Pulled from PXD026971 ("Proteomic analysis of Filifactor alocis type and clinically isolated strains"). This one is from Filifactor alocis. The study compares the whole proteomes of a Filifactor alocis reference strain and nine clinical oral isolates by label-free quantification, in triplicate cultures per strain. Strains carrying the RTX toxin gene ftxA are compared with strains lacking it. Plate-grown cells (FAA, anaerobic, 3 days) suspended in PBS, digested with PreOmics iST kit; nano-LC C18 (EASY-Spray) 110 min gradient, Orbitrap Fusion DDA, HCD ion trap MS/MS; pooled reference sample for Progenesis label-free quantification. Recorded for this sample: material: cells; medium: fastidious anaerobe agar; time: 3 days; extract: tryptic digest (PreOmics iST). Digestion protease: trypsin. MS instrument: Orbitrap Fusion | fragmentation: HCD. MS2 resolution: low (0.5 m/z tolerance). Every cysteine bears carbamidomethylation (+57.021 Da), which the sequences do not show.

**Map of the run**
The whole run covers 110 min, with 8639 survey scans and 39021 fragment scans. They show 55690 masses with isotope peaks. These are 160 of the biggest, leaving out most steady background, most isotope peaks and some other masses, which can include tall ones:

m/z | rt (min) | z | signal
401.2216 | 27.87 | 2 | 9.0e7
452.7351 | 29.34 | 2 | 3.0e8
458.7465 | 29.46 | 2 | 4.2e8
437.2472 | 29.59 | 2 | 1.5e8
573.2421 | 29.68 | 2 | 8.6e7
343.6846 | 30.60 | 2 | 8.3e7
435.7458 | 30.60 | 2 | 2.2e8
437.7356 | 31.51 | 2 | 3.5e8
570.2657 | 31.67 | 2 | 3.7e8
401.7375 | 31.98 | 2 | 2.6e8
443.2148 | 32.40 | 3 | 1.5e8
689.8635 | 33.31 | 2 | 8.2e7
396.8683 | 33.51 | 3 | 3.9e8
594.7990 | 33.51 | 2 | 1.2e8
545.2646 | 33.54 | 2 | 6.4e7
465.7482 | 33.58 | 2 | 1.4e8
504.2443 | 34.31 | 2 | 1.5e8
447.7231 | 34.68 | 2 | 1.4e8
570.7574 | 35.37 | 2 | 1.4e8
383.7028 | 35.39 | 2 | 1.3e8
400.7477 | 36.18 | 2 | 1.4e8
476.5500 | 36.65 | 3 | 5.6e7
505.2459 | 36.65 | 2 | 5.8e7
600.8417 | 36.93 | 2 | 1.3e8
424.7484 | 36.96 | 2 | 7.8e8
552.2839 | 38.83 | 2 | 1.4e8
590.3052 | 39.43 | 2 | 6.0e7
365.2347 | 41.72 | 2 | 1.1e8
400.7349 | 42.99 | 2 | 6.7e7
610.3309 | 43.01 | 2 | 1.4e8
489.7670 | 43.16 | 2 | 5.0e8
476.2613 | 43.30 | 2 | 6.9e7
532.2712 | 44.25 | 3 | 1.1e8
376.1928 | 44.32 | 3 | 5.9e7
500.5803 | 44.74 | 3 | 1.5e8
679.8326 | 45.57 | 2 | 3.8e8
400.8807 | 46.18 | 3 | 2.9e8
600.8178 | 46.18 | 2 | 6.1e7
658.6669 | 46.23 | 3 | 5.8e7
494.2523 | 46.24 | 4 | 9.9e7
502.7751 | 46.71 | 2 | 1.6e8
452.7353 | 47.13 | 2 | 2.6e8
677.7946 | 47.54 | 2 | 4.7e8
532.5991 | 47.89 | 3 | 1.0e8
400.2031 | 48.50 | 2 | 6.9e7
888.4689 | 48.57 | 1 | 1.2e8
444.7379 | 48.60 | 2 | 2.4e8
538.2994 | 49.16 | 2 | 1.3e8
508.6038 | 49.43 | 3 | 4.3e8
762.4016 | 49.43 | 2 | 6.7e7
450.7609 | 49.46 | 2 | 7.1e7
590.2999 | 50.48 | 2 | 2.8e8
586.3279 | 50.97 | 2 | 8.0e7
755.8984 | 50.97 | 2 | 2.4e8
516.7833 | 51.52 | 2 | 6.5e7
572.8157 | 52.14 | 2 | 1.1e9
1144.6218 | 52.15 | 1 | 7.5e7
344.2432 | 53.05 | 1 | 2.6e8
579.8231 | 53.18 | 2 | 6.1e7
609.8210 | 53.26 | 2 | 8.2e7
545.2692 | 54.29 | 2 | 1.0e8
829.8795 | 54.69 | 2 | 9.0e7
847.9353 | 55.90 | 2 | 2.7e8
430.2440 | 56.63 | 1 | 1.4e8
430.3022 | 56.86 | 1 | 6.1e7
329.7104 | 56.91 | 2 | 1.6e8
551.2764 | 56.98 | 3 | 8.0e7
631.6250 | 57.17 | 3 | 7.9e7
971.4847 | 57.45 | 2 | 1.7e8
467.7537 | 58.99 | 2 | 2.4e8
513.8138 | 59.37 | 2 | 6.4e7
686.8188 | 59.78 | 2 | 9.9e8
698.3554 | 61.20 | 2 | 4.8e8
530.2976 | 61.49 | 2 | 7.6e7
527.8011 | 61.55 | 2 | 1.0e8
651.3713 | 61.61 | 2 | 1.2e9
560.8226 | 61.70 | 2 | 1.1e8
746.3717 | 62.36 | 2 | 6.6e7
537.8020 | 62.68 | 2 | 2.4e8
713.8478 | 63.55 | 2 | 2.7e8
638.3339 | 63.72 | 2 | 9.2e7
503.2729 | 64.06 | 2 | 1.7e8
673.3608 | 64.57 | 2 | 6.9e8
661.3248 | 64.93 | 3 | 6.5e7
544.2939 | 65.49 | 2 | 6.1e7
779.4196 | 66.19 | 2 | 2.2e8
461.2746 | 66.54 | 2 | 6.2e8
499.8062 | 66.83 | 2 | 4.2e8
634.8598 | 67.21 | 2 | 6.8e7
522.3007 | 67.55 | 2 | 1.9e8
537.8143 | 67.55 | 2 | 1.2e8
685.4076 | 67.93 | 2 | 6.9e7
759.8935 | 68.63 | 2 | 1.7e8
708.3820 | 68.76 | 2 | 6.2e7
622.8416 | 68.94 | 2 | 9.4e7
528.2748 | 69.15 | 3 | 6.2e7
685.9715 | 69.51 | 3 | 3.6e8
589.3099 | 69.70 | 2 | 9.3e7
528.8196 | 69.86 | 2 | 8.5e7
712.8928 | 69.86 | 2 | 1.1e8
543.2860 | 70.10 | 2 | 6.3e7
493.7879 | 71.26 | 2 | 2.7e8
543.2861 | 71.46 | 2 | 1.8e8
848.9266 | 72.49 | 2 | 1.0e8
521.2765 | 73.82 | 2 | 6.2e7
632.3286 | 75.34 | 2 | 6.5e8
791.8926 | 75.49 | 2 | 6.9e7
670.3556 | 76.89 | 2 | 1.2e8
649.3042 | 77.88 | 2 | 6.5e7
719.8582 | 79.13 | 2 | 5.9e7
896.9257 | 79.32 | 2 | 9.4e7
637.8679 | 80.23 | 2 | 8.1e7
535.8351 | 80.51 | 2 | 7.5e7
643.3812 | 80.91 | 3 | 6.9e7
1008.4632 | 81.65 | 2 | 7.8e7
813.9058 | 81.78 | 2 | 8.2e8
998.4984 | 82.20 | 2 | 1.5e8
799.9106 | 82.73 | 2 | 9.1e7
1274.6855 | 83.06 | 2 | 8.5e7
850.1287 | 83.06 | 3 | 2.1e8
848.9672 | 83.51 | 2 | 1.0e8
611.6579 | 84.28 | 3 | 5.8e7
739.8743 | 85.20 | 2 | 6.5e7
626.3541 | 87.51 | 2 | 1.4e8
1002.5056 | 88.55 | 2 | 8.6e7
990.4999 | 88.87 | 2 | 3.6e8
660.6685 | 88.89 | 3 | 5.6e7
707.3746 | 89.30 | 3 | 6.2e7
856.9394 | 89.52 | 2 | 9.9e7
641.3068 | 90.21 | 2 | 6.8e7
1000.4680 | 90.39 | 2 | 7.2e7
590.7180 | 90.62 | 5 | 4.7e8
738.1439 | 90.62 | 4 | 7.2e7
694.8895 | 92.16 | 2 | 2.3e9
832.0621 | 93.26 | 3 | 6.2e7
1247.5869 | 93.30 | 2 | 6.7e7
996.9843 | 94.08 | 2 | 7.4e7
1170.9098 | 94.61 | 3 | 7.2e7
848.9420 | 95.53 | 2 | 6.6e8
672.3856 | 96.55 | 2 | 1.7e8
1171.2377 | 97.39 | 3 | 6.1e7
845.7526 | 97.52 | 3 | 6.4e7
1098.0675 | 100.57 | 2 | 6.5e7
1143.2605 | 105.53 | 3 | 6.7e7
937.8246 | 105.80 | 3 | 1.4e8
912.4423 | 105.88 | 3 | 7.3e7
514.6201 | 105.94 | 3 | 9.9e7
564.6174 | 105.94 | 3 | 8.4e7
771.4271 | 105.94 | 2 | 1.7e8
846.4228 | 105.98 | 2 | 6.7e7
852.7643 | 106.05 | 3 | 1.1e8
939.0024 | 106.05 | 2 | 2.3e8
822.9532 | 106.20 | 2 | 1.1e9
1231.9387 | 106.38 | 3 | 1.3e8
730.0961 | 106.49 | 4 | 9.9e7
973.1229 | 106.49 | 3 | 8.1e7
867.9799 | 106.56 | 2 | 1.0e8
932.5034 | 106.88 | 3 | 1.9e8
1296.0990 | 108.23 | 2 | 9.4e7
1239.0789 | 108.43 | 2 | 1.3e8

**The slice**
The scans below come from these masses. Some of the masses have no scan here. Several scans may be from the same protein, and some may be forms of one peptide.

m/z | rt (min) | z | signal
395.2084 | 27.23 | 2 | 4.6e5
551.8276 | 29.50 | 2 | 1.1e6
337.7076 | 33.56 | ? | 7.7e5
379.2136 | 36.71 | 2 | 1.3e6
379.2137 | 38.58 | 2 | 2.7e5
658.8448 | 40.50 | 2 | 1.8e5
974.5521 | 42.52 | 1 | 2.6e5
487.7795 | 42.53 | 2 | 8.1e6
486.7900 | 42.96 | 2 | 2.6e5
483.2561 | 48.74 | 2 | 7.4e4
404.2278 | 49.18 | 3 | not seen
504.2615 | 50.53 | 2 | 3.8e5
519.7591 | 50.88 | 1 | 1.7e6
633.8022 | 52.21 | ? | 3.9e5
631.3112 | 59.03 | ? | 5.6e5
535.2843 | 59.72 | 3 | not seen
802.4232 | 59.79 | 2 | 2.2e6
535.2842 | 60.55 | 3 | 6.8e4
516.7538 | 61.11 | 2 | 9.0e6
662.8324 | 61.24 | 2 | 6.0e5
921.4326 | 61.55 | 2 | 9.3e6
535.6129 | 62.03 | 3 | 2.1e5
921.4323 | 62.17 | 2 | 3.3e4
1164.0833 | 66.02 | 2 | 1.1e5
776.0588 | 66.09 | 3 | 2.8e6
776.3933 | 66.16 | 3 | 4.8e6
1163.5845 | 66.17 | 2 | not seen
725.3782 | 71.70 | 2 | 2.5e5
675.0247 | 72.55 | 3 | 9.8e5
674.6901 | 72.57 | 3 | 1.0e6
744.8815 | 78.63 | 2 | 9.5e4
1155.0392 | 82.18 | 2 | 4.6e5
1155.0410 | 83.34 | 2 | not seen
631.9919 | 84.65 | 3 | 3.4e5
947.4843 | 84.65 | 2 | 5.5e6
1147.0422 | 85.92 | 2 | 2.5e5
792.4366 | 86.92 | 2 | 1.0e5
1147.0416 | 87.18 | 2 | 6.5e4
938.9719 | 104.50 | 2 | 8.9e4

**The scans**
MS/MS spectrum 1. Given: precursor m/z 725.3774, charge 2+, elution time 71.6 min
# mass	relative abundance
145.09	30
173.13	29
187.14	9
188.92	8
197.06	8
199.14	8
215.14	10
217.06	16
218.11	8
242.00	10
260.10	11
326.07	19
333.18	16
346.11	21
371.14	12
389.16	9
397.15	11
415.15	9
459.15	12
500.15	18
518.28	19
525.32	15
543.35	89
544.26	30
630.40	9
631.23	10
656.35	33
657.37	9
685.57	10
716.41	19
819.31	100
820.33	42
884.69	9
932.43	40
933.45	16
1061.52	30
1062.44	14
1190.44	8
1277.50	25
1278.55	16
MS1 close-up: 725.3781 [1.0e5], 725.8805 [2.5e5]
What each peak is:
- y3 +DAK, 333.18
- y5 +PI, 543.35
- y6 +L, 656.35
- y7 +Y, 819.31
- y8 +I, 932.43
- y9 +E, 1061.52
- y10 +E, 1190.44
- y11 +S, 1277.50
- b2 +TA, 173.13
- b3 +S, 260.10
- b4 +E, 389.16
- b5 +E, 518.28
- b6 +I, 631.23
- y5-H2O, 525.32
- y11-H2O++, 630.40
- b3-H2O, 242.00
- b4-H2O, 371.14
- b5-H2O, 500.15
- a2, 145.09
- precursor-H2O++, 716.41
- y5 iso1, 544.26
- y6 iso1, 657.37
- y7 iso1, 820.33
- y8 iso1, 933.45
- y9 iso1, 1062.44
- y11 iso1, 1278.55
Proposed peptides: {"TASEEIYLPIDAK": "high"}

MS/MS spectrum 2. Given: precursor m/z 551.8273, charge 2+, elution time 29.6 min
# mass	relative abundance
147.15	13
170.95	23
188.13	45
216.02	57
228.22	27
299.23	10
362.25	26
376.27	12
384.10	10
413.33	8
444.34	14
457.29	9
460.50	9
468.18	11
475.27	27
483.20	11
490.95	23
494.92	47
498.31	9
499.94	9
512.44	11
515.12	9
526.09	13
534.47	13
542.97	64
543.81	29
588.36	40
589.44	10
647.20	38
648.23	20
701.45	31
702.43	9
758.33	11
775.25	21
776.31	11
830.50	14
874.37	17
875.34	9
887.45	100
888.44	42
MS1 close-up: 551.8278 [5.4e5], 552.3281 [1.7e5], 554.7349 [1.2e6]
What each peak is:
- y1 +K, 147.15
- y3 +SK, 362.25
- y4 +L, 475.27
- y5 +I, 588.36
- y6 +I, 701.45
- y7 +E, 830.50
- y8 +G, 887.45
- y8++, 444.34
- y9++ +T, 494.92
- b2 +NT, 216.02
- b5 +GEI, 515.12
- y4-H2O, 457.29
- b4-H2O, 384.10
- a2, 188.13
- precursor-H2O++, 542.97
- y5 iso1, 589.44
- y6 iso1, 702.43
- y8 iso1, 888.44
Proposed peptides: {"NTGEIILSKK": "high"}

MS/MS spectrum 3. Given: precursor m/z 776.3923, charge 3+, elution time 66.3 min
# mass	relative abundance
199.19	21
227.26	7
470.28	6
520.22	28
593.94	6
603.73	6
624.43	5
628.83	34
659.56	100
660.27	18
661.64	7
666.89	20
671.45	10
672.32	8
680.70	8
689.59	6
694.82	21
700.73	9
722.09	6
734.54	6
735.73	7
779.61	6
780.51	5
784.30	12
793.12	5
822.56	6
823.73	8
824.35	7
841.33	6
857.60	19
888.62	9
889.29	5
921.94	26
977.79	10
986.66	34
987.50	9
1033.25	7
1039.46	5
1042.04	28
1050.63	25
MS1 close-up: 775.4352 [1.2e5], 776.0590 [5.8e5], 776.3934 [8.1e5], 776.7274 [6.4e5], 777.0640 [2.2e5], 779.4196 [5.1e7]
What each peak is:
- y6, 659.56
- y7 +Y, 822.56
- y13++, 793.12
- y14++ +E, 857.60
- y15++ +E, 921.94
- y16++ +E, 986.66
- y17+++ +Q, 700.73
- b2 +LL, 227.26
- y16-H2O++, 977.79
- a2, 199.19
- y13-H2O++ or y13-NH3++, 784.30
- y9 or y17++, 1050.63
Proposed peptides: {"LLQEEEQNYEEVYRGSIVK via the M+1 peak": "high"}

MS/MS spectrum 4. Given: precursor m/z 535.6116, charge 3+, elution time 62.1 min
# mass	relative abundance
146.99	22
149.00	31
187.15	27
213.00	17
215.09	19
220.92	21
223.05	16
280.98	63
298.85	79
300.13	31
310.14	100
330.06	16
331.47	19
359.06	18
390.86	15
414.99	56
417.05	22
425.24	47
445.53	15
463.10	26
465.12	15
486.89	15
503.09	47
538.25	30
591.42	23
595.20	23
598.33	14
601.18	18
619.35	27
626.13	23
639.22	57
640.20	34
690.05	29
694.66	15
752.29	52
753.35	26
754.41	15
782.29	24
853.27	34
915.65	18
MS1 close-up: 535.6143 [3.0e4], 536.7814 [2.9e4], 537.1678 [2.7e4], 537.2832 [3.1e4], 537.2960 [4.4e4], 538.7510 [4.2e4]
What each peak is:
- y1 +K, 146.99
- y2 +Y, 310.14
- y3 +N[Deamidated], 425.24
- y3++, 213.00
- y4 +L, 538.25
- y5 +T, 639.22
- y6 +I, 752.29
- b7, 853.27
Proposed peptides: {"VKPDSYYITLN[Deamidated]YK": "high"}

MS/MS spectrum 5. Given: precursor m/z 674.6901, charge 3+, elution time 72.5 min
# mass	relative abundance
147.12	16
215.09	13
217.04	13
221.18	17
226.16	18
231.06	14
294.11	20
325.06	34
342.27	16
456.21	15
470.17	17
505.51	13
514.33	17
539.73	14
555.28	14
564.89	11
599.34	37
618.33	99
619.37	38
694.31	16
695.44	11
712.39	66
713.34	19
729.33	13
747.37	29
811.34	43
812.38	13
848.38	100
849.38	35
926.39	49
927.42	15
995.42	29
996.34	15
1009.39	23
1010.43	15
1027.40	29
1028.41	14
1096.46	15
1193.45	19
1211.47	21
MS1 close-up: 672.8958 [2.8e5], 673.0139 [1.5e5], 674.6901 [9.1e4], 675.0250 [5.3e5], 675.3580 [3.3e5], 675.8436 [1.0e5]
What each peak is:
- y1 +K, 147.12
- y2 +F, 294.11
- y5 +PQV, 618.33
- y6 +E, 747.37
- y7 +T, 848.38
- y8 +F, 995.42
- y9 +T, 1096.46
- y10 +D, 1211.47
- b4, 470.17
- b5 +E, 599.34
- b7 +LV, 811.34
- b8 +D, 926.39
- b9 +T, 1027.40
- b9++, 514.33
- y6-H2O, 729.33
- y9-H2O++, 539.73
- y12++ or b6, 712.39
- y5 iso1, 619.37
- b7 iso1, 812.38
- y7 iso1, 849.38
- b8 iso1, 927.42
- y8 iso1, 996.34
- b9 iso1, 1028.41
Proposed peptides: {"KQNVELVDTFTEPQVFK": "high"}

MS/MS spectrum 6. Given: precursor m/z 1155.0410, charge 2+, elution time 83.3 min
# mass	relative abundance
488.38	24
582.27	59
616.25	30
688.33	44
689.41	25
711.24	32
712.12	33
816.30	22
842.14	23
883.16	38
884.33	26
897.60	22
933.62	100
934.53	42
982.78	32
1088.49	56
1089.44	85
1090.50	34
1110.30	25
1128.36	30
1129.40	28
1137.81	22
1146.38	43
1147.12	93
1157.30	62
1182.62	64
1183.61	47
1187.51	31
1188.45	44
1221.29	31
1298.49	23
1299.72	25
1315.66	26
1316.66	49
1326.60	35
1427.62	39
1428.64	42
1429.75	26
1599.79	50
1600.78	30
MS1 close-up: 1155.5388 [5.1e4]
What each peak is:
- y4, 488.38
- y6 +SL, 688.33
- y10, 1088.49
- y11 +V, 1187.51
- y12 +Q, 1315.66
- y13 +L, 1428.64
- b11, 1221.29
- y12-NH3, 1298.49
- precursor-H2O++, 1146.38
- y6 iso1, 689.41
- y13 iso1, 1429.75
Proposed peptides: {"SEM[Oxidation]SGDEELQVGDEVSLEVIK": "fairly high"}

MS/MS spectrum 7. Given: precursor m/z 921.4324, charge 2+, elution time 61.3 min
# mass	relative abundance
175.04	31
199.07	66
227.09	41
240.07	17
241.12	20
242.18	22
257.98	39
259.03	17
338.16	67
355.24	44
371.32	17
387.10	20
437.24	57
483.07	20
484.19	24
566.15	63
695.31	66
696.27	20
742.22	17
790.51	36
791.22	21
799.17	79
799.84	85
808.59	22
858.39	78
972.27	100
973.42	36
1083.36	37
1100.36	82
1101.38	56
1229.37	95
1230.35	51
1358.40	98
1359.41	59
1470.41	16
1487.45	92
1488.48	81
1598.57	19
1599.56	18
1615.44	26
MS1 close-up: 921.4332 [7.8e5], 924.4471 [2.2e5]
What each peak is:
- y1 +R, 175.04
- y2 +Y, 338.16
- y3 +V, 437.24
- y4 +E, 566.15
- y5 +E, 695.31
- y6 +Y, 858.39
- y7 +N, 972.27
- y8 +Q, 1100.36
- y9 +E, 1229.37
- y10 +E, 1358.40
- y11 +E, 1487.45
- y12 +Q, 1615.44
- y12++, 808.59
- b2 +LL, 227.09
- b3 +Q, 355.24
- b4 +E, 484.19
- b6 +EE, 742.22
- y11-NH3, 1470.41
- y12-NH3, 1598.57
- a2, 199.07
- y5 iso1, 696.27
- y7 iso1, 973.42
- y8 iso1, 1101.38
- y9 iso1, 1230.35
- y10 iso1, 1359.41
- y11 iso1, 1488.48
- y12-NH3 iso1, 1599.56
Proposed peptides: {"LLQEEEQNYEEVYR": "high"}

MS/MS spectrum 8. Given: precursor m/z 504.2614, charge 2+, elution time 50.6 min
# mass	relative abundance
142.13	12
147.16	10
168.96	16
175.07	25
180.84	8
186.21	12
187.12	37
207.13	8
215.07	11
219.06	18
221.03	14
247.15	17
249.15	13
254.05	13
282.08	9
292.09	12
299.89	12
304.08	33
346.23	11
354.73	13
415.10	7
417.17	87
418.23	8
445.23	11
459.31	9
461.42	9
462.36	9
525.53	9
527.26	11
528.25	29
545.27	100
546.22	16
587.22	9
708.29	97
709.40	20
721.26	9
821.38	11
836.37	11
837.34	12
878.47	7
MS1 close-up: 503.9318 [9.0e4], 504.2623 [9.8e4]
What each peak is:
- y1 +R, 175.07
- y2 +E, 304.08
- y3 +L, 417.17
- y4 +Q, 545.27
- y5 +Y, 708.29
- y5++, 354.73
- y6 +L, 821.38
- y7 +G, 878.47
- b2 +EG, 187.12
- y4-H2O, 527.26
- y4-NH3, 528.25
- b2-H2O, 168.96
- b3-H2O, 282.08
- b4-H2O, 445.23
- y3 iso1, 418.23
- y4 iso1, 546.22
- y5 iso1, 709.40
Proposed peptides: {"EGLYQLER": "high"}

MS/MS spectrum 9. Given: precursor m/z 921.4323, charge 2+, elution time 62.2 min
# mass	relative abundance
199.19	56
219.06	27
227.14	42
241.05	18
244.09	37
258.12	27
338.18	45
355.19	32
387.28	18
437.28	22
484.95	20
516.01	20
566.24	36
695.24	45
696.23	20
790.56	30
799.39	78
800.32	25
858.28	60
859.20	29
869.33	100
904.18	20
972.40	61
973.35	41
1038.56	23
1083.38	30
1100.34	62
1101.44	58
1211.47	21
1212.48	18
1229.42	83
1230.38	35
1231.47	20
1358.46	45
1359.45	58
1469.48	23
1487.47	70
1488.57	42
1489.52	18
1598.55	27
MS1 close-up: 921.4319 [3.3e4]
Same precursor as scan 7. The peaks in common include scan 7's y4, y5, y6, y7, y8, y9, y10 and y11.
What each peak is:
- y2 +YR, 338.18
- y3 +V, 437.28
- y4 +E, 566.24
- y5 +E, 695.24
- y6 +Y, 858.28
- y7 +N, 972.40
- y8 +Q, 1100.34
- y9 +E, 1229.42
- y10 +E, 1358.46
- y11 +E, 1487.47
- b2 +LL, 227.14
- b3 +Q, 355.19
- y8-NH3, 1083.38
- y9-H2O, 1211.47
- y11-H2O, 1469.48
- y12-NH3, 1598.55
- a2, 199.19
- y5 iso1, 696.23
- y6 iso1, 859.20
- y7 iso1, 973.35
- y9-H2O iso1, 1212.48
- y9 iso1, 1230.38
- y11 iso1, 1488.57
Proposed peptides: {"LLQEEEQNYEEVYR": "high"}

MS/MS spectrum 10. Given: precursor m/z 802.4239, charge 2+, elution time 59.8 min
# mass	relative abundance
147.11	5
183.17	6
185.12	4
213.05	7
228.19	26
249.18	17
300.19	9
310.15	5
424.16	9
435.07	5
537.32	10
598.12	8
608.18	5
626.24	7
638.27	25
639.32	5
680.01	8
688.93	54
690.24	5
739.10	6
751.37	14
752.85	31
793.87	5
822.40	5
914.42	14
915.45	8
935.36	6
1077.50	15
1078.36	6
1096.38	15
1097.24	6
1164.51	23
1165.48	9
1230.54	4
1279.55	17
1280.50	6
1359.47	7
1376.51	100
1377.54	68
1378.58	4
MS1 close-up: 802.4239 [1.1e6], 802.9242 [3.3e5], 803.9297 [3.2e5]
What each peak is:
- y1 +K, 147.11
- y2 +Y, 310.15
- y3 +N, 424.16
- y4 +L, 537.32
- y5 +T, 638.27
- y6 +I, 751.37
- y7 +Y, 914.42
- y8 +Y, 1077.50
- y9 +S, 1164.51
- y10 +D, 1279.55
- y11 +P, 1376.51
- y11++, 688.93
- y12++ +K, 752.85
- b2 +VK, 228.19
- b6, 690.24
- y5 iso1, 639.32
- y7 iso1, 915.45
- y8 iso1, 1078.36
- y9 iso1, 1165.48
- y10 iso1, 1280.50
- y11 iso1, 1377.54
Proposed peptides: {"VKPDSYYITLNYK": "high"}

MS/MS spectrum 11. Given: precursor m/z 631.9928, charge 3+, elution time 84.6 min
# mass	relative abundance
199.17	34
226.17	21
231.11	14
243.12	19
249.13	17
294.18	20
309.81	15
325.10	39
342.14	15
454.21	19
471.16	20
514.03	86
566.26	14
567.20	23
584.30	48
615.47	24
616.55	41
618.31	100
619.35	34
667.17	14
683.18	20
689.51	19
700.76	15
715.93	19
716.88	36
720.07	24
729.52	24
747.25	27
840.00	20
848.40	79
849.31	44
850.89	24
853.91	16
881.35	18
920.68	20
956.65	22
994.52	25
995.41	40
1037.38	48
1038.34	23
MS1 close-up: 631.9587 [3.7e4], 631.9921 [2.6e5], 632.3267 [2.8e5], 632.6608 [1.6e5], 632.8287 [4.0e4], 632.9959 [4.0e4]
Against scan 5, this peptide measures about 128.09 Da lighter. The peaks in common include scan 5's y2, y5, y6, y7 and y8. Shifted by that mass: that scan's b4 to 342.14 (b3 here), b5 to 471.16 (b4 here), b7 to 683.18 (b6 here).
What each peak is:
- y2 +FK, 294.18
- y5 +PQV, 618.31
- y5++, 309.81
- y6 +E, 747.25
- y7 +T, 848.40
- y8 +F, 995.41
- b2 +QN, 243.12
- b3 +V, 342.14
- b4 +E, 471.16
- b5 +L, 584.30
- b6 +V, 683.18
- b3-NH3, 325.10
- b4-NH3, 454.21
- b5-H2O, 566.26
- b5-NH3, 567.20
- b8-H2O, 881.35
- y5 iso1, 619.35
- y7 iso1, 849.31
Proposed peptides: {"QNVELVDTFTEPQVFK": "high"}

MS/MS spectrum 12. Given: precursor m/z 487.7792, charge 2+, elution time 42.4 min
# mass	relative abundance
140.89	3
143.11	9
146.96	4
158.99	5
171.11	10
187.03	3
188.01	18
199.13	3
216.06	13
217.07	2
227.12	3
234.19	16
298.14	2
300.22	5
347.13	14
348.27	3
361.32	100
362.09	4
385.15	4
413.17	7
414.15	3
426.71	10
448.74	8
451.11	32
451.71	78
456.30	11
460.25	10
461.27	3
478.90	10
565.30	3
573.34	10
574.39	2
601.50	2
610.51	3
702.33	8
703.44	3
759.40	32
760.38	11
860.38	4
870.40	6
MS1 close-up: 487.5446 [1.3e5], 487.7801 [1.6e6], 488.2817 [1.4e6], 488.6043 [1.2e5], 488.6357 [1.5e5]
Against scan 2, this peptide measures about 128.10 Da lighter. The peaks in common include that scan's b2 and y1. Shifted by that mass: that scan's y3 to 234.19 (y2 here), y4 to 347.13 (y3 here), y5 to 460.25 (y4 here), y6 to 573.34 (y5 here), y7 to 702.33 (y6 here).
What each peak is:
- y1 +K, 146.96
- y2 +S, 234.19
- y3 +L, 347.13
- y4 +I, 460.25
- y5 +I, 573.34
- y6 +E, 702.33
- y7 +G, 759.40
- y8 +T, 860.38
- b2 +NT, 216.06
- b2-NH3, 199.13
- b4-NH3, 385.15
- a2, 188.01
- precursor-H2O++, 478.90
- y4 iso1, 461.27
- y5 iso1, 574.39
- y6 iso1, 703.44
- y7 iso1, 760.38
Proposed peptides: {"NTGEIILSK": "high"}

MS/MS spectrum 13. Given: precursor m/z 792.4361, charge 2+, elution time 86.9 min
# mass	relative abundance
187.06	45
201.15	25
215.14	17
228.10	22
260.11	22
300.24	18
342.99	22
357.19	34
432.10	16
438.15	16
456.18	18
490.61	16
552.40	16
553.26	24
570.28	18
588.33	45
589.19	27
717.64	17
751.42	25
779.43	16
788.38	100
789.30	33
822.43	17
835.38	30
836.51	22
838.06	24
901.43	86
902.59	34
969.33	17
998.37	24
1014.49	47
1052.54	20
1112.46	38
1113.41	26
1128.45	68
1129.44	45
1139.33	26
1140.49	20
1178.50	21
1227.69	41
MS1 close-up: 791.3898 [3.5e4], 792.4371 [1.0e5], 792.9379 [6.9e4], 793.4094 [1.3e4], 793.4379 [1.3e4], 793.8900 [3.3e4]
What each peak is:
- y2 +LK, 260.11
- y4 +GD, 432.10
- y6 +GV, 588.33
- y8 +AE, 788.38
- y9 +L, 901.43
- y10 +L, 1014.49
- y11 +N, 1128.45
- y12 +V, 1227.69
- b3 +GLG, 228.10
- b4 +E, 357.19
- b5 +V, 456.18
- b6 +N, 570.28
- b5-H2O, 438.15
- b6-NH3, 553.26
- b8-NH3, 779.43
- y8 iso1, 789.30
- y9 iso1, 902.59
- y11 iso1, 1129.44
Proposed peptides: {"GLGEVNLLAEGVGDLK": "high"}

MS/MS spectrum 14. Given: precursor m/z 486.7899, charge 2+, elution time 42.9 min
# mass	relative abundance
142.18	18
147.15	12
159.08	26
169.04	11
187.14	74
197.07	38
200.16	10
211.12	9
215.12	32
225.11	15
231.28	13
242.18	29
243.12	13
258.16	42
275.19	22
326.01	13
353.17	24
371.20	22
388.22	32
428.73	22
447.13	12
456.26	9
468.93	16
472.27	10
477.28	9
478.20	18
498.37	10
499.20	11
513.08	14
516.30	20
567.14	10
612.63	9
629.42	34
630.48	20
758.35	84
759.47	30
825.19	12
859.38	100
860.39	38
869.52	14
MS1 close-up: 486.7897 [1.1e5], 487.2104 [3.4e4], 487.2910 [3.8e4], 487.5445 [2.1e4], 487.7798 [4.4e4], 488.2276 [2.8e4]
What each peak is:
- y1 +K, 147.15
- y2 +Q, 275.19
- y3 +I, 388.22
- y4 +Q, 516.30
- y5 +L, 629.42
- y6 +E, 758.35
- y7 +T, 859.38
- b2 +IT, 215.12
- y3-NH3, 371.20
- b2-H2O, 197.07
- a2, 187.14
- y6 iso1, 759.47
- y7 iso1, 860.39
Proposed peptides: {"ITELQIQK": "high"}

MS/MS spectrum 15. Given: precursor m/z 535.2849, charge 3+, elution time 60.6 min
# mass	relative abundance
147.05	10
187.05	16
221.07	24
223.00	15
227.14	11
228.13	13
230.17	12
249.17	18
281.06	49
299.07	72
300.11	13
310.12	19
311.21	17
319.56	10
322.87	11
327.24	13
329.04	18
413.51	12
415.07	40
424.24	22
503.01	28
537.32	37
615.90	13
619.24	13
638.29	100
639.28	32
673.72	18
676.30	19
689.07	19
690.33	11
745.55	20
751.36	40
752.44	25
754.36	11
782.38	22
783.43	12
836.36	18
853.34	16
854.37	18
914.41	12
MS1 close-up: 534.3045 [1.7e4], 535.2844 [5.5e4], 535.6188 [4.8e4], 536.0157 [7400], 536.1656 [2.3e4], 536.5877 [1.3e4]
Same neutral mass as scan 10, in a different charge state. The peaks in common include that scan's y1, y2, y3, y4, y5, y6, y7 and y11++.
What each peak is:
- y1 +K, 147.05
- y2 +Y, 310.12
- y3 +N, 424.24
- y4 +L, 537.32
- y5 +T, 638.29
- y6 +I, 751.36
- y7 +Y, 914.41
- y11++, 689.07
- b2 +VK, 228.13
- b4++ +PD, 221.07
- b6 +SY, 690.33
- b7 +Y, 853.34
- b7-NH3, 836.36
- y5 iso1, 639.28
- y6 iso1, 752.44
Proposed peptides: {"VKPDSYYITLNYK": "high"}

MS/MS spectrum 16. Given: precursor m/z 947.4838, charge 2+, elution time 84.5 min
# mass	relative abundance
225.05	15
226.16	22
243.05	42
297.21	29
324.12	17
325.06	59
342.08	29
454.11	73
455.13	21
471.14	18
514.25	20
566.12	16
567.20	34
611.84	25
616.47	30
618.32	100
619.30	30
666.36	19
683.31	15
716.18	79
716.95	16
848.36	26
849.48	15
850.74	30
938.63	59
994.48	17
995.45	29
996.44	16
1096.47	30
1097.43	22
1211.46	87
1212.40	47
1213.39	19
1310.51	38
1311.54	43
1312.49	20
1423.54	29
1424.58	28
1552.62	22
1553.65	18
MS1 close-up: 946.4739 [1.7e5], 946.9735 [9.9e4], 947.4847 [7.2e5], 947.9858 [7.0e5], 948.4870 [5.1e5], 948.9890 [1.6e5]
The same neutral mass as scan 11, at another charge and at about the same time. The peaks in common include that scan's b2, b3, b4, b6, y5, y7 and y8.
What each peak is:
- y5, 618.32
- y7 +TE, 848.36
- y8 +F, 995.45
- y9 +T, 1096.47
- y10 +D, 1211.46
- y11 +V, 1310.51
- y12 +L, 1423.54
- y13 +E, 1552.62
- b2 +QN, 243.05
- b3 +V, 342.08
- b4 +E, 471.14
- b6 +LV, 683.31
- b2-H2O, 225.05
- b3-H2O, 324.12
- b3-NH3, 325.06
- b4-NH3, 454.11
- b5-H2O, 566.12
- b5-NH3, 567.20
- b6-NH3, 666.36
- precursor-H2O++, 938.63
- b4-NH3 iso1, 455.13
- y5 iso1, 619.30
- y7 iso1, 849.48
- y8 iso1, 996.44
- y9 iso1, 1097.43
- y10 iso1, 1212.40
- y12 iso1, 1424.58
- y13 iso1, 1553.65
Proposed peptides: {"QNVELVDTFTEPQVFK": "high"}

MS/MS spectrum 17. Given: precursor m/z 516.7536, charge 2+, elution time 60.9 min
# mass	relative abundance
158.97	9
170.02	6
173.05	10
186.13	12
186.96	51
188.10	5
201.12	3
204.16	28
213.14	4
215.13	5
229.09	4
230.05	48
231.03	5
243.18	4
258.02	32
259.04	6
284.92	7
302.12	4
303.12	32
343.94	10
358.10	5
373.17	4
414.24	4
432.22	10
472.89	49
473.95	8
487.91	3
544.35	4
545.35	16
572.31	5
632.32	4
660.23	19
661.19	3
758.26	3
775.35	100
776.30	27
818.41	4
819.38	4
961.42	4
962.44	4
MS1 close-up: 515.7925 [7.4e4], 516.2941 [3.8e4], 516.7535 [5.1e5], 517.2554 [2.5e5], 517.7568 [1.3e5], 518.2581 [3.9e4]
What each peak is:
- y2 +GK, 204.16
- y3 +V, 303.12
- y4 +E, 432.22
- y5 +L, 545.35
- y6 +D, 660.23
- y7 +D, 775.35
- y8 +W, 961.42
- b2 +AW, 258.02
- b3 +D, 373.17
- y2-H2O, 186.13
- y4-H2O, 414.24
- y7-NH3, 758.26
- a2, 230.05
- imm W, 158.97
- y6 iso1, 661.19
- y7 iso1, 776.30
Proposed peptides: {"AWDDLEVGK": "high"}

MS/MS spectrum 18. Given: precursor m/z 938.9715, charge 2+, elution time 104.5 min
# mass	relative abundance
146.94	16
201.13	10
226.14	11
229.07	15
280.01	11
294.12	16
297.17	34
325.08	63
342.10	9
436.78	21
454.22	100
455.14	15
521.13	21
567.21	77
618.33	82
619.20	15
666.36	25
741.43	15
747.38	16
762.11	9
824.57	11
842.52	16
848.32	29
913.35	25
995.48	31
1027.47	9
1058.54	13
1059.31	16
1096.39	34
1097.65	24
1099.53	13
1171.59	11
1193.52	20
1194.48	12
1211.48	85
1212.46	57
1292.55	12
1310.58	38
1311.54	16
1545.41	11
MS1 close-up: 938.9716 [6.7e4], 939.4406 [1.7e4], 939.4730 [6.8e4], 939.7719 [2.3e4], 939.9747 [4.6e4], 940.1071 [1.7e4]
Relative to scan 16, the neutral mass is about 17.02 Da lighter. Shared peaks include scan 16's y5, y7, y8, y9, y10 and y11. Shifted by that mass: that scan's b2 to 226.14, b3 to 325.08, b4 to 454.22, b6 to 666.36.
What each peak is:
- y1 +K, 146.94
- y2 +F, 294.12
- y4 +QV, 521.13
- y5 +P, 618.33
- y6 +E, 747.38
- y7 +T, 848.32
- y8 +F, 995.48
- y9 +T, 1096.39
- y10 +D, 1211.48
- y11 +V, 1310.58
- b2 +[Gln->pyro-Glu]-QN, 226.14
- b3 +V, 325.08
- b4 +E, 454.22
- b5 +L, 567.21
- b6 +V, 666.36
- y10-H2O, 1193.52
- y11-H2O, 1292.55
- a3, 297.17
- b4 iso1, 455.14
- y5 iso1, 619.20
- y10 iso1, 1212.46
- y11 iso1, 1311.54
Proposed peptides: {"[Gln->pyro-Glu]-QNVELVDTFTEPQVFK": "high"}

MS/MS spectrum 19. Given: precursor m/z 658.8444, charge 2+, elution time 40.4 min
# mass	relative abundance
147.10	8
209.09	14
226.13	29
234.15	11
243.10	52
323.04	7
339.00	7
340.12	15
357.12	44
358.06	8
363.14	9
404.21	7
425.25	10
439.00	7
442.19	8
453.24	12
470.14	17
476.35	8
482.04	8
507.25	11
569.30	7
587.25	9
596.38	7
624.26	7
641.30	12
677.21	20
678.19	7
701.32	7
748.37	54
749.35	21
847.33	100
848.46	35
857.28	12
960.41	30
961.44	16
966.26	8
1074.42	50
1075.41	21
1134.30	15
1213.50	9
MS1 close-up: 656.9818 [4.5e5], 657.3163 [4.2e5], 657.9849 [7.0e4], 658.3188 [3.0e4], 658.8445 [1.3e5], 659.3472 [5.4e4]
What each peak is:
- y1 +K, 147.10
- y2 +S, 234.15
- y3 +E, 363.14
- y4 +I, 476.35
- y6 +SN, 677.21
- y7 +A, 748.37
- y8 +V, 847.33
- y9 +I, 960.41
- y10 +N, 1074.42
- b2 +NQ, 243.10
- b3 +N, 357.12
- b4 +I, 470.14
- b5 +V, 569.30
- b2-NH3, 226.13
- b3-H2O, 339.00
- b3-NH3, 340.12
- b4-NH3, 453.24
- a4, 442.19
- b3 iso1, 358.06
- y6 iso1, 678.19
- y7 iso1, 749.35
- y8 iso1, 848.46
- y9 iso1, 961.44
- y10 iso1, 1075.41
Proposed peptides: {"NQNIVASNIESK": "high"}

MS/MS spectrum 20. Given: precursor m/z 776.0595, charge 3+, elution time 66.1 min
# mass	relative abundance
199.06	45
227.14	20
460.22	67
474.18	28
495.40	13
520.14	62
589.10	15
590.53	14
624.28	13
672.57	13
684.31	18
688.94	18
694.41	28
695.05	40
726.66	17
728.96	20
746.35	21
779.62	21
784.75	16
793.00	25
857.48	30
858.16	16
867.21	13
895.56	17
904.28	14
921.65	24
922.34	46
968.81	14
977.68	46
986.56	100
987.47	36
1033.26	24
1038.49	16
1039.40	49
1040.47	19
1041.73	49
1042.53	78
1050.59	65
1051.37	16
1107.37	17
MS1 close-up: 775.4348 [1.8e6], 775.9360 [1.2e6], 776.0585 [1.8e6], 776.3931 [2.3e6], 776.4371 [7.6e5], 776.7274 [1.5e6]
What each peak is:
- y8, 921.65
- y10++ +EE, 590.53
- y12++ +NY, 728.96
- y13++ +Q, 793.00
- y14++ +E, 857.48
- y15++ +E, 922.34
- y16++ +E, 986.56
- y18++ +LQ, 1107.37
- b2 +LL, 227.14
- b11-H2O++, 694.41
- a2, 199.06
- y9 or y17++, 1050.59
Proposed peptides: {"LLQEEEQNYEEVYRGSIVK": "high"}

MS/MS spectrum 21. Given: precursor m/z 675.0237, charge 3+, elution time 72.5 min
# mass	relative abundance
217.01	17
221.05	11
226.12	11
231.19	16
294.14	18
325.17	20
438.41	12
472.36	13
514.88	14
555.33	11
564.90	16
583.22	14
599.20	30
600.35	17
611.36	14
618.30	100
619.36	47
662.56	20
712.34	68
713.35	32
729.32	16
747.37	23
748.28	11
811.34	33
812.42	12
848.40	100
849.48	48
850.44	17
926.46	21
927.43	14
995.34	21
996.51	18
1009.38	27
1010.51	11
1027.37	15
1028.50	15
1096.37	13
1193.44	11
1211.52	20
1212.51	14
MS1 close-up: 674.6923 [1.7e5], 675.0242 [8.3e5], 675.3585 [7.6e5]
What each peak is:
- y2 +FK, 294.14
- y5 +PQV, 618.30
- y6 +E, 747.37
- y7 +T, 848.40
- y8 +F, 995.34
- y9 +T, 1096.37
- y10 +D, 1211.52
- b5, 599.20
- b7 +LV, 811.34
- b8 +D, 926.46
- b9 +T, 1027.37
- y6-H2O, 729.32
- b6 or y12++, 712.34
- y5 iso1, 619.36
- y6 iso1, 748.28
- b7 iso1, 812.42
- y7 iso1, 849.48
- b8 iso1, 927.43
- y10 iso1, 1212.51
Proposed peptides: {"KQNVELVDTFTEPQVFK via the M+1 peak": "fairly high"}

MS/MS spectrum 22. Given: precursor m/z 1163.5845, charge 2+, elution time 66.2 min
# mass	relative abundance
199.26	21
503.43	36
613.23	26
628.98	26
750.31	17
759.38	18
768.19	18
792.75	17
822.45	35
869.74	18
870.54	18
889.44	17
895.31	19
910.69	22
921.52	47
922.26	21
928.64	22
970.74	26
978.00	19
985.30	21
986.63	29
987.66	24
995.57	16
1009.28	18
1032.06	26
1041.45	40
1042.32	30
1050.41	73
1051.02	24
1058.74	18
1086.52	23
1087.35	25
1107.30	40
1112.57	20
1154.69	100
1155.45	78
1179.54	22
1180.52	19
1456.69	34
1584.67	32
Same neutral mass as scan 20, at another charge and at about the same time. The peaks in common include that scan's y8, y13++, y16++ and y18++.
What each peak is:
- y5, 503.43
- y7 +YR, 822.45
- y8 +V, 921.52
- y10 +EE, 1179.54
- y12 +NY, 1456.69
- y13 +Q, 1584.67
- y13++, 792.75
- y16++ +EEE, 986.63
- y18++ +LQ, 1107.30
- b5, 613.23
- a2, 199.26
- b17++ or y17-H2O++, 1041.45
- y9 or y17++, 1050.41
- precursor-H2O++, 1154.69
- y10 iso1, 1180.52
Proposed peptides: {"LLQEEEQNYEEVYRGSIVK": "high"}

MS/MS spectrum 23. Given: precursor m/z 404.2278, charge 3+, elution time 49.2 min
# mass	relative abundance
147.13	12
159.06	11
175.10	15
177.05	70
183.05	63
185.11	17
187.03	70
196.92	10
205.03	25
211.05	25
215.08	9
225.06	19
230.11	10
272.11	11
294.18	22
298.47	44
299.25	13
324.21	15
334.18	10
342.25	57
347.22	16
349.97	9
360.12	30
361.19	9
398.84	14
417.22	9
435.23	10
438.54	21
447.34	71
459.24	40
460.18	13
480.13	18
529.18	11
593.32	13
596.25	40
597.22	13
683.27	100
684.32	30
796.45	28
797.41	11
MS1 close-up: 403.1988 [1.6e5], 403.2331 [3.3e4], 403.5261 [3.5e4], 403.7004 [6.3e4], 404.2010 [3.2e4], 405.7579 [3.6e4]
What each peak is:
- y1 +R, 175.10
- y3 +AN, 360.12
- y4 +V, 459.24
- y4++, 230.11
- y5 +H, 596.25
- y6 +S, 683.27
- y6++, 342.25
- y7 +L, 796.45
- y7++, 398.84
- y8++ +P, 447.34
- b2 +GF, 205.03
- y2-NH3, 272.11
- b2-H2O, 187.03
- b8-H2O++, 417.22
- a2, 177.05
- y5++ or y8+++, 298.47
- y3 iso1, 361.19
- y4 iso1, 460.18
- y5 iso1, 597.22
- y6 iso1, 684.32
- y7 iso1, 797.41
Proposed peptides: {"GFIPLSHVANR": "high"}

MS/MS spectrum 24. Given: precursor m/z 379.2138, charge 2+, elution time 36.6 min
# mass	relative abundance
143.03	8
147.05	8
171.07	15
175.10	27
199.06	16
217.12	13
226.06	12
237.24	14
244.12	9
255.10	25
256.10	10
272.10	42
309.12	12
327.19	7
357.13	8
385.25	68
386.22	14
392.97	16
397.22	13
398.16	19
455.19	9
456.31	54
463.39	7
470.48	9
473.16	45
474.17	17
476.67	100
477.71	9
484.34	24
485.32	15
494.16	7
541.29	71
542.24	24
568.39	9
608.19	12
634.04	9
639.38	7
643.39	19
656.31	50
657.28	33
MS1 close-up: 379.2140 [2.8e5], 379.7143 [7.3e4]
What each peak is:
- y1 +R, 175.10
- y2 +P, 272.10
- y3 +L, 385.25
- y4 +V, 484.34
- y5 +G, 541.29
- y6 +D, 656.31
- b2 +TD, 217.12
- y2-NH3, 255.10
- y6-NH3, 639.38
- b2-H2O, 199.06
- y3 iso1, 386.22
- y5 iso1, 542.24
Proposed peptides: {"TDGVLPR": "high"}

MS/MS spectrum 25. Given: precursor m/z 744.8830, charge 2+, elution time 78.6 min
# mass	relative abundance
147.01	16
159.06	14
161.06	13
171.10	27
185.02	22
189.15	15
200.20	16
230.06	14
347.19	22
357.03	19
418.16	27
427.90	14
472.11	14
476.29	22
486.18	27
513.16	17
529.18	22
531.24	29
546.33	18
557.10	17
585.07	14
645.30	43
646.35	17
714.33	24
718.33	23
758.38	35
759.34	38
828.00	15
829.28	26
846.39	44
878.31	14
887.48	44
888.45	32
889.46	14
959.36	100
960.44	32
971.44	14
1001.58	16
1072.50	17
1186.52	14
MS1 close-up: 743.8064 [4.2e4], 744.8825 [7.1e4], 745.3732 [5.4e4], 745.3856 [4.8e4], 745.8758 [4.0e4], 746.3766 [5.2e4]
What each peak is:
- y1 +K, 147.01
- y4 +SLA, 418.16
- y5 +Q, 546.33
- y6 +V, 645.30
- y7 +I, 758.38
- y8 +E, 887.48
- y5-NH3, 529.18
- b2-H2O, 185.02
- b4-H2O, 357.03
- b5-NH3, 472.11
- b6-NH3, 585.07
- y6 iso1, 646.35
- y8 iso1, 888.45
Proposed peptides: {"DSGDNLEIVQSLAK": "fairly high"}

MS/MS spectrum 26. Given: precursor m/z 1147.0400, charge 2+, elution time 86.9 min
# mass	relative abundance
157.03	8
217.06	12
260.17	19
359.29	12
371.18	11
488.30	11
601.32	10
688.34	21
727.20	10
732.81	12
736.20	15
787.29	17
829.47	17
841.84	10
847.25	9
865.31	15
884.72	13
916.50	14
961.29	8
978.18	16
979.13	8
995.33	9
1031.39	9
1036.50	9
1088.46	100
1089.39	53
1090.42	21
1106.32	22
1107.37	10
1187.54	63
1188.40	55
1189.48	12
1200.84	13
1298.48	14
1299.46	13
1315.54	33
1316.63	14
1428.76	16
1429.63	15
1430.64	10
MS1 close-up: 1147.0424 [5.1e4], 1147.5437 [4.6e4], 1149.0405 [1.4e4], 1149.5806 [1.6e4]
Against scan 6, the neutral mass is about 16.00 Da lighter. Shared peaks include scan 6's y4, y6, y10, y11, y12 and y13.
What each peak is:
- y2 +IK, 260.17
- y3 +V, 359.29
- y4 +E, 488.30
- y5 +L, 601.32
- y6 +S, 688.34
- y7 +V, 787.29
- y8 +E, 916.50
- y9 +D, 1031.39
- y10 +G, 1088.46
- y11 +V, 1187.54
- y12 +Q, 1315.54
- y13 +L, 1428.76
- b2 +SE, 217.06
- b7, 736.20
- b8 +E, 865.31
- b9 +L, 978.18
- b10 +Q, 1106.32
- b8-H2O, 847.25
- b9-NH3, 961.29
- b9 iso1, 979.13
- y10 iso1, 1089.39
- b10 iso1, 1107.37
- y11 iso1, 1188.40
- y12 iso1, 1316.63
- y13 iso1, 1429.63
Proposed peptides: {"SEMSGDEELQVGDEVSLEVIK": "high"}

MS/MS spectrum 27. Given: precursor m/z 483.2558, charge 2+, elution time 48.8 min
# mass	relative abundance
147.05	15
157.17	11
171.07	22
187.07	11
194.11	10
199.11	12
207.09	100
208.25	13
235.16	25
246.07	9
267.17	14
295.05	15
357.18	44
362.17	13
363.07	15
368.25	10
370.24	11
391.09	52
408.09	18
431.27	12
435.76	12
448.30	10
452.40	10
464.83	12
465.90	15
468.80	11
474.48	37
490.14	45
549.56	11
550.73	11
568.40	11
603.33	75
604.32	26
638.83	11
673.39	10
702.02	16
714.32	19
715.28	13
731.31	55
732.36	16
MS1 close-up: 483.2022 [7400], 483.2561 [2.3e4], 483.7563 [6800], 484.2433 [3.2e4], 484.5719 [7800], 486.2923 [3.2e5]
What each peak is:
- y3 +SER, 391.09
- y4 +V, 490.14
- y5 +L, 603.33
- y6 +Q, 731.31
- b2 +SF, 235.16
- b3 +Q, 363.07
- y6-NH3, 714.32
- a2, 207.09
- precursor-H2O++, 474.48
- y5 iso1, 604.32
- y6 iso1, 732.36
Proposed peptides: {"SFQLVSER": "medium"}

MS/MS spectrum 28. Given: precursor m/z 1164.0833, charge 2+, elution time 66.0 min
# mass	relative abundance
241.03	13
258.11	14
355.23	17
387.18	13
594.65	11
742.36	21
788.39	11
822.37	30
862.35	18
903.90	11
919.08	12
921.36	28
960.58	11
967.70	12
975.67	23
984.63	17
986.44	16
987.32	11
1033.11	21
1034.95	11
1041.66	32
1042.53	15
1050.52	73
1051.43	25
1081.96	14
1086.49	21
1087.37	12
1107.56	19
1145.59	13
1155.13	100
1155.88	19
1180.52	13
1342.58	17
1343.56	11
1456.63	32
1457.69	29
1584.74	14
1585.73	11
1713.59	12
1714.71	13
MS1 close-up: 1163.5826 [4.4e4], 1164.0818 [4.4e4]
What each peak is:
- y7, 822.37
- y8 +V, 921.36
- y9 +E, 1050.52
- y11 +YE, 1342.58
- y12 +N, 1456.63
- y13 +Q, 1584.74
- y14 +E, 1713.59
- y16++ +EE, 986.44
- b3 +LLQ, 355.23
- b6 +EEE, 742.36
- b8 or b16++, 984.63
- y9 iso1, 1051.43
- y11 iso1, 1343.56
- y12 iso1, 1457.69
- y13 iso1, 1585.73
- y14 iso1, 1714.71
Proposed peptides: {"LLQEEEQNYEEVYRGSIVK via the M+1 peak": "fairly high", "LLQEEEQN[Deamidated]YEEVYRGSIVK": "very low"}
Deamidation and a 13C precursor both add about 1 Da.

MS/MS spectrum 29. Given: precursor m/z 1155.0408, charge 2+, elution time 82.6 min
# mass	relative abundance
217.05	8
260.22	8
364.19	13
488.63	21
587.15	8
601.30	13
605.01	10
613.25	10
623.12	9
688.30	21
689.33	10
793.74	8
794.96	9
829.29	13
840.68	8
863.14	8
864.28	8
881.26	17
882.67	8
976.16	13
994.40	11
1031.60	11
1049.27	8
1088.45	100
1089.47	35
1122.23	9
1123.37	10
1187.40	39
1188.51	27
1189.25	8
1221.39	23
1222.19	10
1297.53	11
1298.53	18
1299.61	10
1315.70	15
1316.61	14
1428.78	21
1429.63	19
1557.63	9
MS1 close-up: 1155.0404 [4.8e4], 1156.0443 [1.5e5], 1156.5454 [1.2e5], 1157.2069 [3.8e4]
The same precursor as scan 6. Recurring here: that scan's b11, y6, y10, y11, y12 and y13.
What each peak is:
- y2 +IK, 260.22
- y5 +LEV, 601.30
- y6 +S, 688.30
- y9 +DEV, 1031.60
- y10 +G, 1088.45
- y11 +V, 1187.40
- y12 +Q, 1315.70
- y13 +L, 1428.78
- y14 +E, 1557.63
- b2 +SE, 217.05
- b3 +M[Oxidation], 364.19
- b6 +SGD, 623.12
- b8 +EE, 881.26
- b9 +L, 994.40
- b10 +Q, 1122.23
- b11 +V, 1221.39
- b6-H2O, 605.01
- b8-H2O, 863.14
- b9-H2O, 976.16
- y6 iso1, 689.33
- y10 iso1, 1089.47
- y11 iso1, 1188.51
- b11 iso1, 1222.19
- y12 iso1, 1316.61
- y13 iso1, 1429.63
Proposed peptides: {"SEM[Oxidation]SGDEELQVGDEVSLEVIK": "high"}

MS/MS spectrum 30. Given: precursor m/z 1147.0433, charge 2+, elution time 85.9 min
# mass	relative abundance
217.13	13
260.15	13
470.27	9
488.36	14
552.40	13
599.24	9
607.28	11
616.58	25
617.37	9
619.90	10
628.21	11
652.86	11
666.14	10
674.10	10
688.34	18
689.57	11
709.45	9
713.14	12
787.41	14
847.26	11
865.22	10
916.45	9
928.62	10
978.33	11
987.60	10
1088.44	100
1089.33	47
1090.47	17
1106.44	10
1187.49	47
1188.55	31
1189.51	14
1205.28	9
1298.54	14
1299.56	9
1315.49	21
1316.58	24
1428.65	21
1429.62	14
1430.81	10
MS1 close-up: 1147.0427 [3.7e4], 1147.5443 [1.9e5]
Same precursor as scan 26. The peaks in common include that scan's y4, y6, y7, y8, y10, y11, y12 and y13.
What each peak is:
- y2 +IK, 260.15
- y4 +EV, 488.36
- y6 +SL, 688.34
- y7 +V, 787.41
- y8 +E, 916.45
- y10 +GD, 1088.44
- y11 +V, 1187.49
- y12 +Q, 1315.49
- y13 +L, 1428.65
- b2 +SE, 217.13
- b6, 607.28
- b8 +EE, 865.22
- b9 +L, 978.33
- b10 +Q, 1106.44
- b11 +V, 1205.28
- y4-H2O, 470.27
- y12-NH3, 1298.54
- b8-H2O, 847.26
- y10 iso1, 1089.33
- y11 iso1, 1188.55
- y12-NH3 iso1, 1299.56
- y13 iso1, 1429.62
Proposed peptides: {"SEMSGDEELQVGDEVSLEVIK": "high"}

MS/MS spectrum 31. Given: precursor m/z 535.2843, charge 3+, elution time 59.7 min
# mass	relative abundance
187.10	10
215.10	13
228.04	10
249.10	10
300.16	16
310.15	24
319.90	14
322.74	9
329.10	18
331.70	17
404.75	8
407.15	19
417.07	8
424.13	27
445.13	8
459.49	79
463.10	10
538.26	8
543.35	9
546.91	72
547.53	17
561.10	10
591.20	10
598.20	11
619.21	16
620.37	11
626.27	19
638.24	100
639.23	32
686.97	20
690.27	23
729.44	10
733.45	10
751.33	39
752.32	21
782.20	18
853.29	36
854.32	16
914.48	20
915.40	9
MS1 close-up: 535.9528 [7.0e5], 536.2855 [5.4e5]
Same precursor as scan 15. Shared peaks include that scan's b2, b6, b7, y2, y3, y5, y6 and y7.
What each peak is:
- y2 +YK, 310.15
- y3 +N, 424.13
- y5 +TL, 638.24
- y6 +I, 751.33
- y7 +Y, 914.48
- b2 +VK, 228.04
- b6, 690.27
- b7 +Y, 853.29
- b10++ +ITL, 591.20
- b12++ +NY, 729.44
- y3-NH3, 407.15
- y5 iso1, 639.23
- y6 iso1, 752.32
- b7 iso1, 854.32
- y7 iso1, 915.40
Proposed peptides: {"VKPDSYYITLNYK": "high"}

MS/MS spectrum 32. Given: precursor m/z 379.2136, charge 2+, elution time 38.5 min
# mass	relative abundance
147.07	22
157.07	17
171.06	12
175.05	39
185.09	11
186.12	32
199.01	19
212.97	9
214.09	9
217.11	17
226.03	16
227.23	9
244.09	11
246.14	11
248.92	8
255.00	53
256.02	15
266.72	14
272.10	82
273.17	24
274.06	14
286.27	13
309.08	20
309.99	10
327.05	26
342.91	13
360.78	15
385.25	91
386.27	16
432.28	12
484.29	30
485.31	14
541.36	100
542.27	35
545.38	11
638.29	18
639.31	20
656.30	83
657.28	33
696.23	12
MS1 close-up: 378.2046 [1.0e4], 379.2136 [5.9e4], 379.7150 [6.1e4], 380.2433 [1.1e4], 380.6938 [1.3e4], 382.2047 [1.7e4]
Same precursor as scan 24, but 2 min later. The peaks in common include scan 24's b2, y1, y2, y3, y4, y5 and y6.
What each peak is:
- y1 +R, 175.05
- y2 +P, 272.10
- y3 +L, 385.25
- y4 +V, 484.29
- y5 +G, 541.36
- y6 +D, 656.30
- b2 +TD, 217.11
- b3 +G, 274.06
- y1-H2O, 157.07
- y6-H2O, 638.29
- y6-NH3, 639.31
- b2-H2O, 199.01
- a3, 246.14
- y3 iso1, 386.27
- y5 iso1, 542.27
- y6 iso1, 657.28
Proposed peptides: {"TDGVLPR": "high"}

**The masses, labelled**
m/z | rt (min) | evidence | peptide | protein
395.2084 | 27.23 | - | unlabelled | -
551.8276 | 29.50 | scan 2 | NTGEIILSKK | S1 RNA binding domain protein (E8RKC9)
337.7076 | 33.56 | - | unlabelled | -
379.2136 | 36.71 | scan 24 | TDGVLPR | S1 RNA binding domain protein (E8RKC9)
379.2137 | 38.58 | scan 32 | TDGVLPR | S1 RNA binding domain protein (E8RKC9)
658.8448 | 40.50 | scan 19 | NQNIVASNIESK | RmuC domain protein (D6GPT9)
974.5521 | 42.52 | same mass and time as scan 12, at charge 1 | NTGEIILSK | S1 RNA binding domain protein (E8RKC9)
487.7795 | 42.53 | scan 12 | NTGEIILSK | S1 RNA binding domain protein (E8RKC9)
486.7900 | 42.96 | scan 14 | ITELQIQK | RmuC domain protein (D6GPT9)
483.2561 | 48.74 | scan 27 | SFQLVSER (uncertain) | RmuC domain protein (D6GPT9), if the peptide is right
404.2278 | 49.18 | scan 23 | GFIPLSHVANR | S1 RNA binding domain protein (E8RKC9)
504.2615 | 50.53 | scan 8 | EGLYQLER | RmuC domain protein (D6GPT9)
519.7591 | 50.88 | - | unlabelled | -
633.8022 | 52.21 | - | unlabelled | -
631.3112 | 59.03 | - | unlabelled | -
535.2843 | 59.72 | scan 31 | VKPDSYYITLNYK | S1 RNA binding domain protein (E8RKC9)
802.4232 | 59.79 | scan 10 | VKPDSYYITLNYK | S1 RNA binding domain protein (E8RKC9)
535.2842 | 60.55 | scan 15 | VKPDSYYITLNYK | S1 RNA binding domain protein (E8RKC9)
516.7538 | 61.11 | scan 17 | AWDDLEVGK | S1 RNA binding domain protein (E8RKC9)
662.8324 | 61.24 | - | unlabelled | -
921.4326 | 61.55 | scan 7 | LLQEEEQNYEEVYR | S1 RNA binding domain protein (E8RKC9)
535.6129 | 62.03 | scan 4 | VKPDSYYITLN[Deamidated]YK | S1 RNA binding domain protein (E8RKC9)
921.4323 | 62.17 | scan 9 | LLQEEEQNYEEVYR | S1 RNA binding domain protein (E8RKC9)
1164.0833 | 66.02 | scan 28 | LLQEEEQNYEEVYRGSIVK via the M+1 peak | S1 RNA binding domain protein (E8RKC9)
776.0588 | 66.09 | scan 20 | LLQEEEQNYEEVYRGSIVK | S1 RNA binding domain protein (E8RKC9)
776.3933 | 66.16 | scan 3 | LLQEEEQNYEEVYRGSIVK via the M+1 peak | S1 RNA binding domain protein (E8RKC9)
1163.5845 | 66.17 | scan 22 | LLQEEEQNYEEVYRGSIVK | S1 RNA binding domain protein (E8RKC9)
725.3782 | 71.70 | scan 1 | TASEEIYLPIDAK | RmuC domain protein (D6GPT9)
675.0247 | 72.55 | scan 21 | KQNVELVDTFTEPQVFK via the M+1 peak | ftsZ
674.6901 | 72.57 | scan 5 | KQNVELVDTFTEPQVFK | ftsZ
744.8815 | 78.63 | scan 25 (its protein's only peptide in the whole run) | DSGDNLEIVQSLAK | asnA (rests on one peptide)
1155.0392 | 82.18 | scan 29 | SEM[Oxidation]SGDEELQVGDEVSLEVIK | S1 RNA binding domain protein (E8RKC9)
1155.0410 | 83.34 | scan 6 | SEM[Oxidation]SGDEELQVGDEVSLEVIK | S1 RNA binding domain protein (E8RKC9)
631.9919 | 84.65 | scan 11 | QNVELVDTFTEPQVFK | ftsZ
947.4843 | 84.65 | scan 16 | QNVELVDTFTEPQVFK | ftsZ
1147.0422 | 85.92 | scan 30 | SEMSGDEELQVGDEVSLEVIK | S1 RNA binding domain protein (E8RKC9)
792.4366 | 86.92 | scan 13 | GLGEVNLLAEGVGDLK | RmuC domain protein (D6GPT9)
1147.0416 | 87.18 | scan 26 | SEMSGDEELQVGDEVSLEVIK | S1 RNA binding domain protein (E8RKC9)
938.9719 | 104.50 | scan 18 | [Gln->pyro-Glu]-QNVELVDTFTEPQVFK | ftsZ

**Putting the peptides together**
- Scans 1, 8, 13, 14 and 19: 5 peptides of RmuC domain protein (HMPREF0389_00712, D6GPT9). These scans cover residues 43-62, 158-173, 227-239 and 402-409 of its 415 residues. Scan 27 may belong here too.
- Scans 2, 3, 4, 6, 7, 9, 10, 12, 15, 17, 20, 22, 23, 24, 26, 28, 29, 30, 31 and 32: 9 peptides of S1 RNA binding domain protein (HMPREF0389_01731, E8RKC9). These scans cover residues 8-26, 32-72, 76-85, 92-100 and 124-134 of its 394 residues.
- Scans 5, 11, 16, 18 and 21: 2 peptides of Cell division protein FtsZ (ftsZ, D6GRV7). These scans cover residues 339-355 of its 364 residues.